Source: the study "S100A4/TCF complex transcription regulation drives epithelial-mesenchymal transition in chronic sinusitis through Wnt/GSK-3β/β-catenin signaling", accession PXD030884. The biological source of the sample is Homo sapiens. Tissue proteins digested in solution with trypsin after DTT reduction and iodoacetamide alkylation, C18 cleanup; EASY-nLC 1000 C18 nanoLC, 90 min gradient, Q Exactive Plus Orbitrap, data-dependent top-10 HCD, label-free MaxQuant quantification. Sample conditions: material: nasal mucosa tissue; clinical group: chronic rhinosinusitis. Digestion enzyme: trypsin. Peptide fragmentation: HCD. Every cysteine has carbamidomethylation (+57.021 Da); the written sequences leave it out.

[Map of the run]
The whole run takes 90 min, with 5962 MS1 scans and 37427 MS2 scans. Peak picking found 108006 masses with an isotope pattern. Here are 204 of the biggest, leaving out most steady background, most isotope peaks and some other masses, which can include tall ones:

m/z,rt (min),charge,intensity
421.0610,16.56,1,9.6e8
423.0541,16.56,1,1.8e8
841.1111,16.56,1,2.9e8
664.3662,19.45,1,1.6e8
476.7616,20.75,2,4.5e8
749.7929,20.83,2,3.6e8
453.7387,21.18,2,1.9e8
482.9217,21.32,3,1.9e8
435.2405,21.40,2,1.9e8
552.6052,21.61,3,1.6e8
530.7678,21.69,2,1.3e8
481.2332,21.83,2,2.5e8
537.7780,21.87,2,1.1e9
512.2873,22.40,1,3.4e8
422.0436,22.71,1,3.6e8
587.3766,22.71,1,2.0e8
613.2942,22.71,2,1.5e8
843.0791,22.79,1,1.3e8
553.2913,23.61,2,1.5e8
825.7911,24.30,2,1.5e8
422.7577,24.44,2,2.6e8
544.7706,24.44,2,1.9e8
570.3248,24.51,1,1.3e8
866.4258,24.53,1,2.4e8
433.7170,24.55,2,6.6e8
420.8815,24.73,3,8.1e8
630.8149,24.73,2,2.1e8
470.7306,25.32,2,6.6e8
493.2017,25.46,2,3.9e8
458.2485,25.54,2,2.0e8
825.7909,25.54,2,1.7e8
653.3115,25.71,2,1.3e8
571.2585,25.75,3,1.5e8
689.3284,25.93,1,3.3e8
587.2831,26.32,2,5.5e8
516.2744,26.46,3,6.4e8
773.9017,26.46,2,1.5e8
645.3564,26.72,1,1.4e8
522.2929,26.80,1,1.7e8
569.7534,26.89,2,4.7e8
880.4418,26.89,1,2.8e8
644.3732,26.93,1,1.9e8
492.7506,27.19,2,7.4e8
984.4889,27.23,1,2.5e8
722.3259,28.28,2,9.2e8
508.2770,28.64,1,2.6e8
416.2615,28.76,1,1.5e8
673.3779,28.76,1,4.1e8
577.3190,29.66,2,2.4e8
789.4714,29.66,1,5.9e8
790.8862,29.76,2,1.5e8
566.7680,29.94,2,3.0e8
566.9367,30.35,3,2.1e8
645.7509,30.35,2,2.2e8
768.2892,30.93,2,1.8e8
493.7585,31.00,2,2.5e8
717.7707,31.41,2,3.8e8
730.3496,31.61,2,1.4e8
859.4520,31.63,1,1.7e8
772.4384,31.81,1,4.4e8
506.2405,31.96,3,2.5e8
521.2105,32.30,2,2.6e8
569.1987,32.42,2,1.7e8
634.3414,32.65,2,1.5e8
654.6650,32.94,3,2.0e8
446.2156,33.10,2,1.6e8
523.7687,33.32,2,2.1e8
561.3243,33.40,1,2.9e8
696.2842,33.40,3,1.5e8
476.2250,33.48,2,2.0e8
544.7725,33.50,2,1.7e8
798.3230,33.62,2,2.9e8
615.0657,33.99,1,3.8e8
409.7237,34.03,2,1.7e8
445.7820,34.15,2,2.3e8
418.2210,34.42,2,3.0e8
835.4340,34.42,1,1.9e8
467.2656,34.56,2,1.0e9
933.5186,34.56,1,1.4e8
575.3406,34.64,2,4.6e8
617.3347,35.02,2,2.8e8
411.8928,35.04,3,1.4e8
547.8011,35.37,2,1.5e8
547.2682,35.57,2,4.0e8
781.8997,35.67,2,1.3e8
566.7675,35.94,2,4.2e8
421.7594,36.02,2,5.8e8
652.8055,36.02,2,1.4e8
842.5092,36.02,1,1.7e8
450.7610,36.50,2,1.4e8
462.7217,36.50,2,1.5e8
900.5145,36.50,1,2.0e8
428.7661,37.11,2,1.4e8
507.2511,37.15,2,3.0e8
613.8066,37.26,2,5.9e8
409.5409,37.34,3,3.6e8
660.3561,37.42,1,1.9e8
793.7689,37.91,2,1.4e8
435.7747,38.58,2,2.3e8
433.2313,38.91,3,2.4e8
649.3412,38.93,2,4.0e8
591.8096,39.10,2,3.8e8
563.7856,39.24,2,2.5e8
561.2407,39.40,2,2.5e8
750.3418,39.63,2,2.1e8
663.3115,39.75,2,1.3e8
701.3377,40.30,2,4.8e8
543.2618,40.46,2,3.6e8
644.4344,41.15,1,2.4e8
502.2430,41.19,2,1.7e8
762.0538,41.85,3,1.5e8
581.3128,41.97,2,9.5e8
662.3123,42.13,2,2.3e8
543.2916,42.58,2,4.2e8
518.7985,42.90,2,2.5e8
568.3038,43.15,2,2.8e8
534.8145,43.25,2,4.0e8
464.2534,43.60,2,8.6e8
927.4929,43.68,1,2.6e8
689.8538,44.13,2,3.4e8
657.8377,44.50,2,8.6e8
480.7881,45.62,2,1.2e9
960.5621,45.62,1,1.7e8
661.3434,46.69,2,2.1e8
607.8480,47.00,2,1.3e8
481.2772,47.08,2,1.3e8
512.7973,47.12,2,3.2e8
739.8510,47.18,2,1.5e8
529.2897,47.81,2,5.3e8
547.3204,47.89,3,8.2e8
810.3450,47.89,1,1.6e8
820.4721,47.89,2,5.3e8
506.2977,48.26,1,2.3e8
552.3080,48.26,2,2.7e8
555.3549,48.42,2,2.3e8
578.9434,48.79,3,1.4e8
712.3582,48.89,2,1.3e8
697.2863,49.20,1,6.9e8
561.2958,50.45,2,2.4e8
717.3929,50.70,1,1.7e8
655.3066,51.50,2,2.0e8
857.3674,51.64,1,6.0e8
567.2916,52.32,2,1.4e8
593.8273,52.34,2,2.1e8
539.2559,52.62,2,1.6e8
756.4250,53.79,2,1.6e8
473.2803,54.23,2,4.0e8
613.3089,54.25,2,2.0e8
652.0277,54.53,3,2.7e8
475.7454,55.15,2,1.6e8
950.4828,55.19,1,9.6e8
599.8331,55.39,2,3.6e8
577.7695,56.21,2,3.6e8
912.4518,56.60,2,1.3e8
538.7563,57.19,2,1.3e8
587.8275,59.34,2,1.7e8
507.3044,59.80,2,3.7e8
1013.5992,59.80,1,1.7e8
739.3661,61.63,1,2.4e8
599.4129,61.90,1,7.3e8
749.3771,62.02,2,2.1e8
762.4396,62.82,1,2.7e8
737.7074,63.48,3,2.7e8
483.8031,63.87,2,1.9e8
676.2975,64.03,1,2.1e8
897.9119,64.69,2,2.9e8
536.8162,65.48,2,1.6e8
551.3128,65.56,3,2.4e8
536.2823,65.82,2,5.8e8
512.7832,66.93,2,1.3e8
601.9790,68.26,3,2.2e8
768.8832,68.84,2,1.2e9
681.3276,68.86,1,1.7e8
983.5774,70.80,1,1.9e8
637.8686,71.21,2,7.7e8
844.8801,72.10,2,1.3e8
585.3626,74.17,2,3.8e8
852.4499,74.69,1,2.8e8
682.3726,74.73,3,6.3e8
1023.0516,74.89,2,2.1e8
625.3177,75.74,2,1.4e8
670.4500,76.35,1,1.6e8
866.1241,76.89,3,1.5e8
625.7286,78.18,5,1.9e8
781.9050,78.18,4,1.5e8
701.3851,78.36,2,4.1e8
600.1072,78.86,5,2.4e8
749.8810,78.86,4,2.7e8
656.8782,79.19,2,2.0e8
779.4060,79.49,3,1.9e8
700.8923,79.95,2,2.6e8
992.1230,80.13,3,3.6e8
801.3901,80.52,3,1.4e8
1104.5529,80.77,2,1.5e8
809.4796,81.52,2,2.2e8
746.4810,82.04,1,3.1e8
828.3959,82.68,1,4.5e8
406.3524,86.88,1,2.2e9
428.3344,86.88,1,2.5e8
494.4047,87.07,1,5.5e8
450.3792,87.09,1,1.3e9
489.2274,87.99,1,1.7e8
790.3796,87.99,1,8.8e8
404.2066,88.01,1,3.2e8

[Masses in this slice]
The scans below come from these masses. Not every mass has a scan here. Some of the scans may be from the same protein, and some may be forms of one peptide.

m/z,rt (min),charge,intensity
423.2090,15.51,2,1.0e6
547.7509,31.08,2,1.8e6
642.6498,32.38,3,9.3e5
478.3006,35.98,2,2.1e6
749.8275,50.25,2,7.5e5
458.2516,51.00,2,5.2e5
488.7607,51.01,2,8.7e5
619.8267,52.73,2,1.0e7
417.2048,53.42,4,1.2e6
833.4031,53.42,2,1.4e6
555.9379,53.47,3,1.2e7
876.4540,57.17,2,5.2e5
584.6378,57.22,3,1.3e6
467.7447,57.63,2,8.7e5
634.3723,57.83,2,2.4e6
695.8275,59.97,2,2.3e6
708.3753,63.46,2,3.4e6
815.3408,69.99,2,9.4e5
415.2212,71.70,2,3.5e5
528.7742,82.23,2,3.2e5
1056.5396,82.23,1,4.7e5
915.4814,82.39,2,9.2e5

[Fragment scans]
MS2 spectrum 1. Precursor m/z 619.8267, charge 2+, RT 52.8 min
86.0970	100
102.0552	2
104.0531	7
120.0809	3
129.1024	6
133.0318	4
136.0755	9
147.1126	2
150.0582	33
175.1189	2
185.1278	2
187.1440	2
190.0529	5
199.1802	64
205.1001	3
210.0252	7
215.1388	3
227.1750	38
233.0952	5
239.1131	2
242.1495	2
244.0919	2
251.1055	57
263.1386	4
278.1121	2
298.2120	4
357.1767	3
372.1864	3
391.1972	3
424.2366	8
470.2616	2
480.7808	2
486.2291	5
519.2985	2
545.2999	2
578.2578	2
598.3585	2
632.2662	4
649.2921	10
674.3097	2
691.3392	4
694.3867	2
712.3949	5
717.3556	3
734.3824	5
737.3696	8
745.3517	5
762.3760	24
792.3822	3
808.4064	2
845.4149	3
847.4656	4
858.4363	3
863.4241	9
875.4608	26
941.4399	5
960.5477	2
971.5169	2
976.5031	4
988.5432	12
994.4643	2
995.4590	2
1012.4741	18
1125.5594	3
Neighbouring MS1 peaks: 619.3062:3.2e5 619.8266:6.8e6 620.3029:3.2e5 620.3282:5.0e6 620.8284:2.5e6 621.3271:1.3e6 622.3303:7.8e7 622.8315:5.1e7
Candidates:
1. ILAGDKNYITM (confidence 99%)
Matched peaks:
m/z 86.0970: Imm-L/I
m/z 104.0531: Imm-M
m/z 136.0755: Imm-Y
m/z 150.0582: y(1)
m/z 185.1278: LA internal
m/z 187.1440: IT-CO internal
m/z 199.1802: a(2)
m/z 215.1388: IT internal
m/z 227.1750: b(2)
m/z 233.0952: y(2)-H2O
m/z 242.1495: LAG internal
m/z 244.0919: AGD internal
m/z 251.1055: y(2)
m/z 278.1121: NY internal
m/z 298.2120: b(3)
m/z 357.1767: LAGD internal
m/z 372.1864: AGDK internal
m/z 391.1972: NYI internal
m/z 470.2616: b(5)
m/z 545.2999: b(10)^2
m/z 598.3585: b(6)
m/z 694.3867: b(7)-H2O
m/z 712.3949: b(7)
m/z 847.4656: a(8)
m/z 858.4363: b(8)-NH3
m/z 875.4608: b(8)
m/z 941.4399: y(8)
m/z 960.5477: a(9)
m/z 971.5169: b(9)-NH3
m/z 988.5432: b(9)
m/z 994.4643: y(9)-H2O
m/z 995.4590: y(9)-H2O isotope
m/z 1012.4741: y(9)
m/z 1125.5594: y(10)

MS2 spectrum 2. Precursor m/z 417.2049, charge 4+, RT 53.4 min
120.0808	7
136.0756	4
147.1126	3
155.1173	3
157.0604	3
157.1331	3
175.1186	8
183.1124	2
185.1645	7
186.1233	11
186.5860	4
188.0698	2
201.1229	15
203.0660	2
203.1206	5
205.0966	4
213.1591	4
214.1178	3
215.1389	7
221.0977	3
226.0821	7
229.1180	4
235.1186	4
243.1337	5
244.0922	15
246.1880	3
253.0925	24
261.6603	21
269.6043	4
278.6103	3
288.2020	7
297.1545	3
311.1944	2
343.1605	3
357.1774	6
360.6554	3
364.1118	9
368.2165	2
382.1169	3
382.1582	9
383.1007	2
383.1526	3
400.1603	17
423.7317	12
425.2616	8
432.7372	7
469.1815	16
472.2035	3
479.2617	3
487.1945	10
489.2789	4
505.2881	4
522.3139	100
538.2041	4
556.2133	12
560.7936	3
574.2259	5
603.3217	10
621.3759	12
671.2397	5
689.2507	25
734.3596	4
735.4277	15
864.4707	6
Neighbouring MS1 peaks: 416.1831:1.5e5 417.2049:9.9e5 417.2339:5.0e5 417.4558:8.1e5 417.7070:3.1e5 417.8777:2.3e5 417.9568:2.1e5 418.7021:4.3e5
Candidates:
1. HDFSSDLENVPHLR (confidence 99%)
Matched peaks:
m/z 120.0808: Imm-F
m/z 175.1186: y(1)
m/z 186.1233: NV-CO internal
m/z 201.1229: DL-CO internal
m/z 203.0660: SD internal
m/z 214.1178: NV internal
m/z 215.1389: LE-CO internal
m/z 226.0821: EN-H2O internal
m/z 229.1180: DL internal
m/z 235.1186: PH internal
m/z 243.1337: LE internal
m/z 244.0922: EN internal
m/z 253.0925: b(2)
m/z 261.6603: y(4)^2
m/z 278.6103: b(5)-H2O^2
m/z 288.2020: y(2)
m/z 311.1944: y(5)^2
m/z 343.1605: ENV internal
m/z 357.1774: LEN internal
m/z 368.2165: y(6)^2
m/z 400.1603: b(3)
m/z 423.7317: y(7)-H2O^2
m/z 425.2616: y(3)
m/z 432.7372: y(7)^2
m/z 469.1815: b(4)-H2O
m/z 472.2035: DLEN internal
m/z 487.1945: b(4)
m/z 489.2789: y(8)^2
m/z 505.2881: y(4)-NH3
m/z 522.3139: y(4)
m/z 556.2133: b(5)-H2O
m/z 574.2259: b(5)
m/z 621.3759: y(5)
m/z 671.2397: b(6)-H2O
m/z 689.2507: b(6)
m/z 735.4277: y(6)
m/z 864.4707: y(7)

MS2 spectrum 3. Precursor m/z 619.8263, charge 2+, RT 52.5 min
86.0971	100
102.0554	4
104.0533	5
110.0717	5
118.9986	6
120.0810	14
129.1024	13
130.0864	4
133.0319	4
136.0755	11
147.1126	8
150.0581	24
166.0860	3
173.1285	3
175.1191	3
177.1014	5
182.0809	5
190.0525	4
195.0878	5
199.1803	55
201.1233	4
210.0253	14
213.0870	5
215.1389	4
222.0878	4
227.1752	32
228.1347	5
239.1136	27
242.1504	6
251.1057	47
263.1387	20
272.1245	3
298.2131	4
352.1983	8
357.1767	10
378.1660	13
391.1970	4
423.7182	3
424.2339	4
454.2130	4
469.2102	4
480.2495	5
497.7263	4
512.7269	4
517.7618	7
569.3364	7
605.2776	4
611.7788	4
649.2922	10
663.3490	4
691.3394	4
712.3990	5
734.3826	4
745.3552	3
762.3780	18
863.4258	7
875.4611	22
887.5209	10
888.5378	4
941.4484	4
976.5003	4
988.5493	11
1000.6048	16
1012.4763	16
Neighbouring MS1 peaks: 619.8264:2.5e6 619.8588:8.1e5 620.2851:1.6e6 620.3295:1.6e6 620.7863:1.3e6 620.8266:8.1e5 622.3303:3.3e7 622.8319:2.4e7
The same precursor as scan 1 and at about the same time. The peaks in common include that scan's b(2), b(3), b(7), b(8), b(9), y(1), y(2) and y(9).
Candidates:
1. ILAGDKNYITM (confidence 99%)
Matched peaks:
m/z 86.0971: Imm-L/I
m/z 104.0533: Imm-M
m/z 136.0755: Imm-Y
m/z 150.0581: y(1)
m/z 199.1803: a(2)
m/z 215.1389: IT internal
m/z 227.1752: b(2)
m/z 242.1504: LAG internal
m/z 251.1057: y(2)
m/z 298.2131: b(3)
m/z 357.1767: LAGD internal
m/z 391.1970: NYI internal
m/z 712.3990: b(7)
m/z 875.4611: b(8)
m/z 988.5493: b(9)
m/z 1012.4763: y(9)

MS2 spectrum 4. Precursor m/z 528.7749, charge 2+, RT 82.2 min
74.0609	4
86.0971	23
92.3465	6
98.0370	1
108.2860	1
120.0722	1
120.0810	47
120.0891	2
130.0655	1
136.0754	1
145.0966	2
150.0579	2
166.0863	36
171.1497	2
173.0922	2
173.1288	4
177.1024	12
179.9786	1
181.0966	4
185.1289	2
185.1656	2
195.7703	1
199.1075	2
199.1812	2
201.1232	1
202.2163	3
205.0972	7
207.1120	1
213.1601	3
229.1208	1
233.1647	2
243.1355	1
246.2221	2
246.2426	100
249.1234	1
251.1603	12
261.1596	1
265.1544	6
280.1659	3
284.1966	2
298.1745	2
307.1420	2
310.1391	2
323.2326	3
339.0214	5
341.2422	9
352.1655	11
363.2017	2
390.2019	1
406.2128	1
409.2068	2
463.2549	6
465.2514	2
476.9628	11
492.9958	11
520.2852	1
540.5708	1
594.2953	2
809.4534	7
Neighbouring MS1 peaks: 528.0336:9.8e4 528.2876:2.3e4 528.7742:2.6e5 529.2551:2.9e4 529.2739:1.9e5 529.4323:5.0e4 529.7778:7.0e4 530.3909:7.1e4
Candidates:
1. GFFIEPTVF (confidence 99%)
Matched peaks:
m/z 74.0609: Imm-T
m/z 86.0971: Imm-L/I
m/z 120.0810: Imm-F
m/z 166.0863: y(1)
m/z 177.1024: a(2)
m/z 205.0972: b(2)
m/z 265.1544: y(2)
m/z 280.1659: PTV-H2O internal
m/z 298.1745: PTV internal
m/z 352.1655: b(3)
m/z 390.2019: FIE internal
m/z 463.2549: y(4)
m/z 465.2514: b(4)
m/z 594.2953: b(5)

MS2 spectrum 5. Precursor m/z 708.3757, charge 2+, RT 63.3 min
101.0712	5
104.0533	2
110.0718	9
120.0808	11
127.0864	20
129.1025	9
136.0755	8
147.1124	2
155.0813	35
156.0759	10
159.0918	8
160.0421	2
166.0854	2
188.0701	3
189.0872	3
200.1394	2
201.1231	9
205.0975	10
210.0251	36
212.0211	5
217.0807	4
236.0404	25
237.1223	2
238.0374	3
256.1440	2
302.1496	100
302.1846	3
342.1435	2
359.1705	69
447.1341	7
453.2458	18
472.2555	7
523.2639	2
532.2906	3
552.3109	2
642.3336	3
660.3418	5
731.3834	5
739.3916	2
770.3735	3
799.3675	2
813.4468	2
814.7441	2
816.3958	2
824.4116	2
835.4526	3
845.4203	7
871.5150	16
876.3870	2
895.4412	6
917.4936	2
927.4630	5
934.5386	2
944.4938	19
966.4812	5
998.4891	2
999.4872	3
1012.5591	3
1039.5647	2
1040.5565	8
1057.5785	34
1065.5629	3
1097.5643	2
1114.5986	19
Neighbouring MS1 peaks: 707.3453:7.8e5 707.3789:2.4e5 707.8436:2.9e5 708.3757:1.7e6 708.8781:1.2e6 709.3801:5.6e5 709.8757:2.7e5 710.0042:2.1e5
Candidates:
1. KQFGAQANVIGPW (confidence 99%)
Matched peaks:
m/z 101.0712: Imm-Q
m/z 120.0808: Imm-F
m/z 127.0864: GP-CO internal
m/z 155.0813: GP internal
m/z 159.0918: Imm-W
m/z 205.0975: y(1)
m/z 302.1496: y(2)
m/z 359.1705: y(3)
m/z 472.2555: y(4)
m/z 532.2906: b(5)
m/z 642.3336: b(6)-H2O
m/z 660.3418: b(6)
m/z 731.3834: b(7)
m/z 845.4203: b(8)
m/z 927.4630: b(9)-NH3
m/z 944.4938: b(9)
m/z 1039.5647: b(10)-H2O
m/z 1040.5565: b(10)-NH3
m/z 1057.5785: b(10)
m/z 1097.5643: b(11)-NH3
m/z 1114.5986: b(11)

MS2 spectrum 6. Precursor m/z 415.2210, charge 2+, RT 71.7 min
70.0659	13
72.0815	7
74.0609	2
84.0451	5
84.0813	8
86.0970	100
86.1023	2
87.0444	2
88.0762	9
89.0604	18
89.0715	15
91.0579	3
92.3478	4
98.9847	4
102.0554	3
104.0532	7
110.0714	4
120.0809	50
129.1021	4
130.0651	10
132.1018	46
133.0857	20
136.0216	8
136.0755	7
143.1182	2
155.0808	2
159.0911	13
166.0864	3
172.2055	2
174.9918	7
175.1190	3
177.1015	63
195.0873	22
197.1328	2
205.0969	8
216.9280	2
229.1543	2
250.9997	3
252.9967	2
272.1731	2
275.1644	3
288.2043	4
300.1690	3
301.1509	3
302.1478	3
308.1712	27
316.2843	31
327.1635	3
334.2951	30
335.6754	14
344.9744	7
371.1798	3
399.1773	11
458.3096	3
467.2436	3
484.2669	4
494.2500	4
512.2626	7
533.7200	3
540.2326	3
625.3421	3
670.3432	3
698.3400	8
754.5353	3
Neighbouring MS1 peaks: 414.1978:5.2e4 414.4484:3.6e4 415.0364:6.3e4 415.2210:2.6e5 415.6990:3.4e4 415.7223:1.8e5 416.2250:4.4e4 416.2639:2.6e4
Candidates:
1. GFGHIWL (confidence 85%)
2. anything else (confidence 15%)
Matched peaks:
m/z 86.0970: Imm-L/I
m/z 110.0714: Imm-H
m/z 120.0809: Imm-F
m/z 132.1018: y(1)
m/z 159.0911: Imm-W
m/z 177.1015: a(2)
m/z 195.0873: GH internal
m/z 205.0969: b(2)
m/z 300.1690: y(2)-H2O
m/z 308.1712: GHI internal
m/z 371.1798: a(4)
m/z 399.1773: b(4)
m/z 484.2669: a(5)
m/z 494.2500: b(5)-H2O
m/z 512.2626: b(5)
m/z 625.3421: y(5)
m/z 670.3432: a(6)
m/z 698.3400: b(6)

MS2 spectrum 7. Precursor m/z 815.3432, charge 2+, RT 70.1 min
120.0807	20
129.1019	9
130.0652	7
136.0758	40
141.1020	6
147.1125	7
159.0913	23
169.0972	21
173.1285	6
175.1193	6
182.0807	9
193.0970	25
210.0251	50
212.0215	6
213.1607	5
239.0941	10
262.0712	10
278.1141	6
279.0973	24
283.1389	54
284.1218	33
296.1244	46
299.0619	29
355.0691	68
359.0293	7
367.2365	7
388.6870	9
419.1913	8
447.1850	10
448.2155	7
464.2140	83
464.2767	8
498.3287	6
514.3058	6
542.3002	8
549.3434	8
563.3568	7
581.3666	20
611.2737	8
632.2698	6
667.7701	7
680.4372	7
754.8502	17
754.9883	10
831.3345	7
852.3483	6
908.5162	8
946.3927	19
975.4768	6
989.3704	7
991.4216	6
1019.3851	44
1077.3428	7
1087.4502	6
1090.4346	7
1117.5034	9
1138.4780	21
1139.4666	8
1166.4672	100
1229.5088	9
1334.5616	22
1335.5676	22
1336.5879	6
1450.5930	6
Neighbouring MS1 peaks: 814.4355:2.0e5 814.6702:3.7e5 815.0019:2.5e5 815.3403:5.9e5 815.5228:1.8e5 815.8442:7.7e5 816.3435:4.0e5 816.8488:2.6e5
Candidates:
1. GYGPDGHFGMFPANY (confidence 99%)
Matched peaks:
m/z 120.0807: Imm-F
m/z 136.0758: Imm-Y
m/z 141.1020: PA-CO internal
m/z 169.0972: PA internal
m/z 182.0807: y(1)
m/z 193.0970: a(2)
m/z 278.1141: b(3)
m/z 279.0973: y(2)-NH3
m/z 283.1389: PAN internal
m/z 296.1244: y(2)
m/z 447.1850: y(4)-NH3
m/z 464.2140: y(4)
m/z 611.2737: y(5)
m/z 632.2698: b(12)^2
m/z 831.3345: b(8)
m/z 1019.3851: b(10)
m/z 1138.4780: a(11)
m/z 1166.4672: b(11)
m/z 1334.5616: b(13)
m/z 1335.5676: y(12)-NH3

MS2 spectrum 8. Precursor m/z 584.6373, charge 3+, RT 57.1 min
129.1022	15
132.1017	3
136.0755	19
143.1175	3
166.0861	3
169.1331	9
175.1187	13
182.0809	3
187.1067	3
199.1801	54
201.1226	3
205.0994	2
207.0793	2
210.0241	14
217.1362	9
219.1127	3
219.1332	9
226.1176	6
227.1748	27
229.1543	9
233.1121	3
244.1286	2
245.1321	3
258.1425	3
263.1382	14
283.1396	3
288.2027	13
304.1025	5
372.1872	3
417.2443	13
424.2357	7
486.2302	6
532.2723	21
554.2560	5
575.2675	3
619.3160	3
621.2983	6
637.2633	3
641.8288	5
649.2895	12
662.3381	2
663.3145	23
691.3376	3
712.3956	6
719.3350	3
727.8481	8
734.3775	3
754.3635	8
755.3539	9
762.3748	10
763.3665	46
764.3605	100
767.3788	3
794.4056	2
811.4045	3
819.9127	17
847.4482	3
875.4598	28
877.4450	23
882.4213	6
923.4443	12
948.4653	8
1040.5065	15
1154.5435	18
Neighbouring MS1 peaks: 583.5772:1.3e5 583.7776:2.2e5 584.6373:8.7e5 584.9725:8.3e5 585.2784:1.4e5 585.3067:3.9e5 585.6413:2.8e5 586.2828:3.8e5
Relative to scan 1, this peptide measures about 513.25 Da heavier. Shared peaks include scan 1's b(2), b(7) and b(8). Shifted by that mass: scan 1's y(1) to 663.3145 (y(5) here), y(2) to 764.3605 (y(6) here).
Candidates:
1. ILAGDKNYITMDELR (confidence 99%)
Matched peaks:
m/z 136.0755: Imm-Y
m/z 175.1187: y(1)
m/z 199.1801: a(2)
m/z 227.1748: b(2)
m/z 244.1286: DK internal
m/z 288.2027: y(2)
m/z 372.1872: AGDK internal
m/z 417.2443: y(3)
m/z 532.2723: y(4)
m/z 641.8288: y(10)^2
m/z 663.3145: y(5)
m/z 712.3956: b(7)
m/z 719.3350: y(12)-NH3^2
m/z 727.8481: y(12)^2
m/z 754.3635: y(13)-H2O^2
m/z 763.3665: y(13)^2
m/z 764.3605: y(6)
m/z 811.4045: y(14)-NH3^2
m/z 819.9127: y(14)^2
m/z 875.4598: b(8)
m/z 877.4450: y(7)
m/z 1040.5065: y(8)
m/z 1154.5435: y(9)

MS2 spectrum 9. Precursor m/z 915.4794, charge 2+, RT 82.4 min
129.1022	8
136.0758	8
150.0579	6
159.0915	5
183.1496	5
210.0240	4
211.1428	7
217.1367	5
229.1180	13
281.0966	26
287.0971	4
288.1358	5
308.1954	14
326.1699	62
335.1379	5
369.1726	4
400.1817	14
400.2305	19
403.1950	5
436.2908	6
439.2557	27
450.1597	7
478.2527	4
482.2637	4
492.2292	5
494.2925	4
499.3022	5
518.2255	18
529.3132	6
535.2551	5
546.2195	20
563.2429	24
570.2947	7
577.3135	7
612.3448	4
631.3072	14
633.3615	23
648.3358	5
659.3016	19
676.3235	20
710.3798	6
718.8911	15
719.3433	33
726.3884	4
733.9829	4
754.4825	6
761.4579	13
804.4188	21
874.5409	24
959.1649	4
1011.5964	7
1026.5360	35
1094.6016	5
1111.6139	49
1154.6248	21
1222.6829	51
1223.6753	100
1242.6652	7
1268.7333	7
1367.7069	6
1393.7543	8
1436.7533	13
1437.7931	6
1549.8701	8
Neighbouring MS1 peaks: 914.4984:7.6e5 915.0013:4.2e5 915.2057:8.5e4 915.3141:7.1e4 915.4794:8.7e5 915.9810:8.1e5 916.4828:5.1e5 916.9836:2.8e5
Candidates:
1. LDGNYLKPPIPLDLMM (confidence 99%)
Matched peaks:
m/z 136.0758: Imm-Y
m/z 150.0579: y(1)
m/z 229.1180: b(2)
m/z 281.0966: y(2)
m/z 287.0971: DGN internal
m/z 308.1954: PPI internal
m/z 326.1699: PLD internal
m/z 400.1817: b(4)
m/z 436.2908: LKPP internal
m/z 439.2557: IPLD internal
m/z 450.1597: DGNY internal
m/z 546.2195: b(5)-NH3
m/z 563.2429: b(5)
m/z 570.2947: PLDLM internal
m/z 633.3615: PPIPLD internal
m/z 648.3358: a(6)
m/z 659.3016: b(6)-NH3
m/z 676.3235: b(6)
m/z 710.3798: b(13)-NH3^2
m/z 718.8911: b(13)^2
m/z 719.3433: y(6)
m/z 804.4188: b(7)
m/z 1026.5360: y(9)
m/z 1094.6016: b(10)-NH3
m/z 1111.6139: b(10)
m/z 1154.6248: y(10)
m/z 1436.7533: b(13)
m/z 1549.8701: b(14)

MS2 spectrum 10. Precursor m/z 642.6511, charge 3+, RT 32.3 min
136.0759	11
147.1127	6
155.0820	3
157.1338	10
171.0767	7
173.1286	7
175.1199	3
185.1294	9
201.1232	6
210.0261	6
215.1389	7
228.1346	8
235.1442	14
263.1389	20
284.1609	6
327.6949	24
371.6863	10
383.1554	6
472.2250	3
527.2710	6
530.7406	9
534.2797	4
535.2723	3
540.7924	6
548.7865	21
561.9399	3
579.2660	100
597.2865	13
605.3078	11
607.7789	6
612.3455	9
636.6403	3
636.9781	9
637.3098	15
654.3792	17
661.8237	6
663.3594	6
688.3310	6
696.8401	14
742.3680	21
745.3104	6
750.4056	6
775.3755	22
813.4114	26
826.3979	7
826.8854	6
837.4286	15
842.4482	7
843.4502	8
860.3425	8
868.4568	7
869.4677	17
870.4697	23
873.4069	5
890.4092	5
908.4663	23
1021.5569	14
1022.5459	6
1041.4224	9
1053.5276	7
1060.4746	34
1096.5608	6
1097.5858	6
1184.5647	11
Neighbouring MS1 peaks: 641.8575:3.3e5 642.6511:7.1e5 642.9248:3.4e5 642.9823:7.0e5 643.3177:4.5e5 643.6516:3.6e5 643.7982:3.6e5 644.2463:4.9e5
Candidates:
1. LENRVPENTMHAMQQK (confidence 80%)
2. anything else (confidence 20%)
Matched peaks:
m/z 147.1127: y(1)
m/z 215.1389: a(2)
m/z 371.6863: y(6)^2
m/z 527.2710: b(9)^2
m/z 561.9399: y(14)^3
m/z 605.3078: y(5)
m/z 612.3455: b(5)
m/z 636.6403: precursor-H2O^3
m/z 636.9781: precursor-NH3^3
m/z 637.3098: precursor-NH3^3 isotope
m/z 688.3310: b(12)-NH3^2
m/z 696.8401: b(12)^2
m/z 742.3680: y(6)
m/z 826.3979: b(14)^2
m/z 873.4069: y(7)
m/z 890.4092: b(15)^2
m/z 1053.5276: b(9)
m/z 1184.5647: b(10)

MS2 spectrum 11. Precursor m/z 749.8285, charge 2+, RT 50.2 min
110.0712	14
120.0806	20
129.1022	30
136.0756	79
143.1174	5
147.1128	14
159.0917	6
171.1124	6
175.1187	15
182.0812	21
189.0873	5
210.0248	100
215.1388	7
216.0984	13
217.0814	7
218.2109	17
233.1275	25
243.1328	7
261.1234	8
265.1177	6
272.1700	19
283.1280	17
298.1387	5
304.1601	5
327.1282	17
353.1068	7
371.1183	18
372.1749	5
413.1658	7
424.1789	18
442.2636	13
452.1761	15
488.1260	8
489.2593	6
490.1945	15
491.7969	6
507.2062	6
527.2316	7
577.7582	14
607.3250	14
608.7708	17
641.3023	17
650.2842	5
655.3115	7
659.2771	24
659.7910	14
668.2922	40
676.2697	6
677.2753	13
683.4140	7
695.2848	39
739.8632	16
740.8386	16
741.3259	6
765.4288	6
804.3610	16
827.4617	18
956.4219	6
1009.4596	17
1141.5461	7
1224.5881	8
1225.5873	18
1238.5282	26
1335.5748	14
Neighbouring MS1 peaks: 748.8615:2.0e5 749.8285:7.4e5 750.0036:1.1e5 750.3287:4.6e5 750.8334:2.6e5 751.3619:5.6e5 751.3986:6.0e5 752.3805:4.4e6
Candidates:
1. YPGGDWKPAEDTY (confidence 99%)
Matched peaks:
m/z 136.0756: Imm-Y
m/z 159.0917: Imm-W
m/z 182.0812: y(1)
m/z 233.1275: a(2)
m/z 261.1234: b(2)
m/z 265.1177: y(2)-H2O
m/z 283.1280: y(2)
m/z 298.1387: PAE internal
m/z 327.1282: PGGD internal
m/z 413.1658: PAED internal
m/z 490.1945: b(5)
m/z 608.7708: b(11)^2
m/z 641.3023: PGGDWK internal
m/z 650.2842: b(12)-H2O^2
m/z 659.7910: y(12)-NH3^2
m/z 668.2922: y(12)^2
m/z 676.2697: b(6)
m/z 677.2753: y(6)-H2O
m/z 695.2848: y(6)
m/z 741.3259: precursor-NH3^2
m/z 804.3610: b(7)
m/z 1009.4596: y(8)
m/z 1238.5282: y(11)
m/z 1335.5748: y(12)

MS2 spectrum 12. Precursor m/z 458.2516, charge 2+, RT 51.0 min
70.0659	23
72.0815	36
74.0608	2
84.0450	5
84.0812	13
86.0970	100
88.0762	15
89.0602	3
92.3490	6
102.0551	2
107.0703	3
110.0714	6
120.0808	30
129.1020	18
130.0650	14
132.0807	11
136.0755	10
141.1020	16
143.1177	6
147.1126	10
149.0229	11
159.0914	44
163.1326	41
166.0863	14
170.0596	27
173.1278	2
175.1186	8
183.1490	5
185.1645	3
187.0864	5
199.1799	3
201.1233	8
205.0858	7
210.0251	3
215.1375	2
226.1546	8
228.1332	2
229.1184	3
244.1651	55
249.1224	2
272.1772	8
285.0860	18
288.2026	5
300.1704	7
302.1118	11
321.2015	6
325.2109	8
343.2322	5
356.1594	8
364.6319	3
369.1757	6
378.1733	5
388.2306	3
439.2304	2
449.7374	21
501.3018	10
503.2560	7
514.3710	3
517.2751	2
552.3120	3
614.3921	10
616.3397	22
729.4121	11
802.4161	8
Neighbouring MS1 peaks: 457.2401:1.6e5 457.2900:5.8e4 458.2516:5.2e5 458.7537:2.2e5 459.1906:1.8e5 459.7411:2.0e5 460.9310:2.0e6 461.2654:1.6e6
Candidates:
1. WDISAVPK (confidence 99%)
Matched peaks:
m/z 70.0659: Imm-P
m/z 72.0815: Imm-V
m/z 84.0812: Imm-K-NH3
m/z 86.0970: Imm-L/I
m/z 129.1020: y(1)-H2O
m/z 147.1126: y(1)
m/z 159.0914: Imm-W
m/z 173.1278: IS-CO internal
m/z 201.1233: IS internal
m/z 226.1546: y(2)-H2O
m/z 229.1184: DI internal
m/z 244.1651: y(2)
m/z 302.1118: b(2)
m/z 343.2322: y(3)
m/z 449.7374: precursor-NH3^2
m/z 501.3018: y(5)
m/z 729.4121: y(7)

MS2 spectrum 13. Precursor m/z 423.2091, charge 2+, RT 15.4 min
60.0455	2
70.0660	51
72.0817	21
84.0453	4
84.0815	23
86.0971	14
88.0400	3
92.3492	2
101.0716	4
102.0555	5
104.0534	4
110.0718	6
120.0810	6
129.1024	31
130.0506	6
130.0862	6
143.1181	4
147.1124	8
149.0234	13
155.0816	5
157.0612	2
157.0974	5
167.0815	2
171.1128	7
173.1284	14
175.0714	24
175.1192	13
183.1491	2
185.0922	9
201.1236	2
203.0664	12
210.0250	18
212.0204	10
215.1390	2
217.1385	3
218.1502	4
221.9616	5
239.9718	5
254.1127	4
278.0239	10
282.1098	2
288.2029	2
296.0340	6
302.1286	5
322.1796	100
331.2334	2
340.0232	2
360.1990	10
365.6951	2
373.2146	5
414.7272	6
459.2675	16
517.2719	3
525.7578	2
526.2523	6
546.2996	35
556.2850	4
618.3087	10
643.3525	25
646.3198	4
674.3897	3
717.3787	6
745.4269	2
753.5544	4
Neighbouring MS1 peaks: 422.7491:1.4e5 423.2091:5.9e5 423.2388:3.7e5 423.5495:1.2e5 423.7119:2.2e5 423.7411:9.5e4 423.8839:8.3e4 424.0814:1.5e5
Candidates:
1. DSPSVNAR (confidence 99%)
Matched peaks:
m/z 60.0455: Imm-S
m/z 70.0660: Imm-P
m/z 72.0817: Imm-V
m/z 88.0400: a(1)
m/z 157.0974: SP-CO internal
m/z 167.0815: SP-H2O internal
m/z 175.0714: a(2)
m/z 175.1192: y(1)
m/z 185.0922: SP internal
m/z 203.0664: b(2)
m/z 282.1098: b(3)-H2O
m/z 322.1796: y(6)^2
m/z 360.1990: y(3)
m/z 365.6951: y(7)^2
m/z 459.2675: y(4)
m/z 546.2996: y(5)
m/z 643.3525: y(6)

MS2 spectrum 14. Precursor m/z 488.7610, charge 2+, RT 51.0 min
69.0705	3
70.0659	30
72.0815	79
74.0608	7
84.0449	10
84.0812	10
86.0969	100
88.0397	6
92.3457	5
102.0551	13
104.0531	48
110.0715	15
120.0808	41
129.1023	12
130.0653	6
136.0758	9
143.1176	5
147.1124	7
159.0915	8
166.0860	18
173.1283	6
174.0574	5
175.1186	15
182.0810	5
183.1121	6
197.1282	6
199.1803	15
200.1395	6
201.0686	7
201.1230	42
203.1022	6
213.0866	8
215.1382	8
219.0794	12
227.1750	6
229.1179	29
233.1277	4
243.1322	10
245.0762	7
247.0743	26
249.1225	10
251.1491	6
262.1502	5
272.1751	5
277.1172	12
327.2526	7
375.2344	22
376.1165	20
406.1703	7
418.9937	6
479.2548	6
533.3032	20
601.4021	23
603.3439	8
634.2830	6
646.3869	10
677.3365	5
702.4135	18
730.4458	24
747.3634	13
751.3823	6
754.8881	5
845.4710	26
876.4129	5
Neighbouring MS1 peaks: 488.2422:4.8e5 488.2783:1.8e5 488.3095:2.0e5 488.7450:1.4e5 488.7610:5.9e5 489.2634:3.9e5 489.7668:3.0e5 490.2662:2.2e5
Candidates:
1. MDEIISIR (confidence 98%)
Matched peaks:
m/z 84.0449: Imm-E-H2O
m/z 86.0969: Imm-L/I
m/z 88.0397: Imm-D
m/z 102.0551: Imm-E
m/z 104.0531: Imm-M
m/z 175.1186: y(1)
m/z 219.0794: a(2)
m/z 247.0743: b(2)
m/z 375.2344: y(3)
m/z 376.1165: b(3)
m/z 601.4021: y(5)
m/z 730.4458: y(6)
m/z 845.4710: y(7)

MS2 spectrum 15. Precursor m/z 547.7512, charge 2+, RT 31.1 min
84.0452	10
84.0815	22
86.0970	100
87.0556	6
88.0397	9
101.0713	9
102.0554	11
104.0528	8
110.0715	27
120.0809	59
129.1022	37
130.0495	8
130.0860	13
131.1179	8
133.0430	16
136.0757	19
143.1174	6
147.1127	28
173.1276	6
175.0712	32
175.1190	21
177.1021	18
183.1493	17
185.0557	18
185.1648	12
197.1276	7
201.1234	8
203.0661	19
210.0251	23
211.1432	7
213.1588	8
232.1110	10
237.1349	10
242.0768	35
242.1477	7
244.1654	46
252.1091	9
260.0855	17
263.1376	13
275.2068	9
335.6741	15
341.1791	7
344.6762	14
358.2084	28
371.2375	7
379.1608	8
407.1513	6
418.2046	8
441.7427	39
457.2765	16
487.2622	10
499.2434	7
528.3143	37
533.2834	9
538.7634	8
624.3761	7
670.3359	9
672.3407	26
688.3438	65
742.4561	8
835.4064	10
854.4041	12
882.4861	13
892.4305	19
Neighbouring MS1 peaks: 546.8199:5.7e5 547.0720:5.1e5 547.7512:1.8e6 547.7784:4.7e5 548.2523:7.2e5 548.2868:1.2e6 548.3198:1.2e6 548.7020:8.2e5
Candidates:
1. DSGFCAVNPK (confidence 99%)
Matched peaks:
m/z 84.0815: Imm-K-NH3
m/z 87.0556: Imm-N
m/z 88.0397: a(1)
m/z 120.0809: Imm-F
m/z 129.1022: y(1)-H2O
m/z 130.0860: y(1)-NH3
m/z 133.0430: Imm-C(cam)
m/z 147.1127: y(1)
m/z 175.0712: a(2)
m/z 185.0557: b(2)-H2O
m/z 203.0661: b(2)
m/z 242.0768: b(3)-H2O
m/z 244.1654: y(2)
m/z 260.0855: b(3)
m/z 341.1791: y(3)-NH3
m/z 344.6762: y(6)^2
m/z 358.2084: y(3)
m/z 379.1608: a(4)
m/z 407.1513: b(4)
m/z 457.2765: y(4)
m/z 528.3143: y(5)
m/z 688.3438: y(6)
m/z 835.4064: y(7)
m/z 892.4305: y(8)

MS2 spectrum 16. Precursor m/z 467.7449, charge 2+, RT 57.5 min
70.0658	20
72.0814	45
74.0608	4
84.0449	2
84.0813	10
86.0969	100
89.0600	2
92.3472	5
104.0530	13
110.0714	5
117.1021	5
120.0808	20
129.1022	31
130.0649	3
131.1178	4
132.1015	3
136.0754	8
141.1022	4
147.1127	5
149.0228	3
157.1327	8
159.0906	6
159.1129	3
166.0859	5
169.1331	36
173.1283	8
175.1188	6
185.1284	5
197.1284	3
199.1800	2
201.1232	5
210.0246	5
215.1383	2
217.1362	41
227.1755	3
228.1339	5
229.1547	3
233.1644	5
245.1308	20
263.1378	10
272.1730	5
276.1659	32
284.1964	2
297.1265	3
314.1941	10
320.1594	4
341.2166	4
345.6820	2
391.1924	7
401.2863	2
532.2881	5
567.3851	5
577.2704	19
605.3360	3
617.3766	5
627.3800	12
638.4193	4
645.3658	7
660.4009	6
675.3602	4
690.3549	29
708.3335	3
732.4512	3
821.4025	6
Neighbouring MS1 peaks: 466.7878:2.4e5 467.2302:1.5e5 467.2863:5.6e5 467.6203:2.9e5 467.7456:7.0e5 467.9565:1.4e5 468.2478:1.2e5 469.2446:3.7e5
Candidates:
1. LMIWDTR (confidence 99%)
Matched peaks:
m/z 74.0608: Imm-T
m/z 86.0969: Imm-L/I
m/z 104.0530: Imm-M
m/z 159.0906: Imm-W
m/z 175.1188: y(1)
m/z 217.1362: a(2)
m/z 245.1308: b(2)
m/z 276.1659: y(2)
m/z 345.6820: y(5)^2
m/z 391.1924: y(3)
m/z 577.2704: y(4)
m/z 690.3549: y(5)
m/z 821.4025: y(6)

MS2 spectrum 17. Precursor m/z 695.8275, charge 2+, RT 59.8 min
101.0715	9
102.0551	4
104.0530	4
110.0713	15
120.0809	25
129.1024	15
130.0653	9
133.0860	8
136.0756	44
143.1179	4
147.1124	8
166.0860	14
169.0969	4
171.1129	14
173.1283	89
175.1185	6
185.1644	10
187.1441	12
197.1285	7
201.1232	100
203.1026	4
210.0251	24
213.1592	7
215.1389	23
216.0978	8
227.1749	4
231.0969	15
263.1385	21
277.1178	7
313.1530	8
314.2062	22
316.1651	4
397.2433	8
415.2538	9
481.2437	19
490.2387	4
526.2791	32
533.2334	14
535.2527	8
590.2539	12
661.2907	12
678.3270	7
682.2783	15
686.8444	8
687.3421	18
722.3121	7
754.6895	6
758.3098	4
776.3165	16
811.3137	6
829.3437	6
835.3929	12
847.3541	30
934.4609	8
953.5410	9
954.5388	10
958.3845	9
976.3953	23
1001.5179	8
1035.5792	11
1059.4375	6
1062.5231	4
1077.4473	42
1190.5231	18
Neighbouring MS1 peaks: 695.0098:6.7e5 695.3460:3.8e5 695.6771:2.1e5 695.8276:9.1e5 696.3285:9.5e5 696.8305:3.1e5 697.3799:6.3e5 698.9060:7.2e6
Candidates:
1. SLLTEADAGHTEF (confidence 99%)
Matched peaks:
m/z 102.0551: Imm-E
m/z 110.0713: Imm-H
m/z 120.0809: Imm-F
m/z 166.0860: y(1)
m/z 173.1283: a(2)
m/z 187.1441: LT-CO internal
m/z 197.1285: LT-H2O internal
m/z 201.1232: b(2)
m/z 203.1026: TE-CO internal
m/z 215.1389: LT internal
m/z 227.1749: LL internal
m/z 231.0969: TE internal
m/z 277.1178: y(2)-H2O
m/z 314.2062: b(3)
m/z 397.2433: b(4)-H2O
m/z 415.2538: b(4)
m/z 533.2334: y(4)
m/z 590.2539: y(5)
m/z 661.2907: y(6)
m/z 758.3098: y(7)-H2O
m/z 776.3165: y(7)
m/z 829.3437: y(8)-H2O
m/z 847.3541: y(8)
m/z 958.3845: y(9)-H2O
m/z 976.3953: y(9)
m/z 1059.4375: y(10)-H2O
m/z 1077.4473: y(10)
m/z 1190.5231: y(11)

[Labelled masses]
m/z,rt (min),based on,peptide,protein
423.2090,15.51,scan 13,DSPSVNAR,ACTN1
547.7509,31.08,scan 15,DSGFCAVNPK,CORO1A
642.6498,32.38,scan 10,LENRVPENTMHAMQQK (uncertain),"ACTN1, if the peptide is right"
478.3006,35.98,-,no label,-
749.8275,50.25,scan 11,YPGGDWKPAEDTY,MYOF
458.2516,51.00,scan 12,WDISAVPK,RBBP4
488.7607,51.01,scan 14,MDEIISIR,MYOF
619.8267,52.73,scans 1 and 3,ILAGDKNYITM,ACTN1
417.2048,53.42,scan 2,HDFSSDLENVPHLR,PRELP
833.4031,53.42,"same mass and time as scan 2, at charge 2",HDFSSDLENVPHLR,PRELP
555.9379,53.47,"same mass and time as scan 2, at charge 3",HDFSSDLENVPHLR,PRELP
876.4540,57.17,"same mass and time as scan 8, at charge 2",ILAGDKNYITMDELR,ACTN1
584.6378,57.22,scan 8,ILAGDKNYITMDELR,ACTN1
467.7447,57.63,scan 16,LMIWDTR,RBBP4 (or a close relative)
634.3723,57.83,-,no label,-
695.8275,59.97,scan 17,SLLTEADAGHTEF,MYOF
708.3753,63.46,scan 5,KQFGAQANVIGPW,ACTN1
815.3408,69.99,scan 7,GYGPDGHFGMFPANY,DBNL
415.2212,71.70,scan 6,GFGHIWL,CD163
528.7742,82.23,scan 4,GFFIEPTVF,ALDH1A2
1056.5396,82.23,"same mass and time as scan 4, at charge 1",GFFIEPTVF,ALDH1A2
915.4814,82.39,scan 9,LDGNYLKPPIPLDLMM,PRELP

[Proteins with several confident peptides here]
- Scans 1, 3, 5, 8 and 13: 4 peptides of Alpha-actinin-1 (ACTN1, P12814). These scans cover residues 468-475, 633-645 and 835-849 of its 892 residues. Scan 10 may belong here too.
- Scans 2 and 9: 2 peptides of Prolargin (PRELP, P51888). These scans cover residues 340-353 and 357-372 of its 382 residues.
- Scans 11, 14 and 17: 3 peptides of Myoferlin (MYOF, Q9NZM1). These scans cover residues 257-264, 918-930 and 941-953 of its 2061 residues.
- Scans 12 and 16: 2 peptides of Histone-binding protein RBBP4 (RBBP4, Q09028). These scans cover residues 205-212 and 252-258 of its 425 residues. 1 of the peptides could also come from a close relative.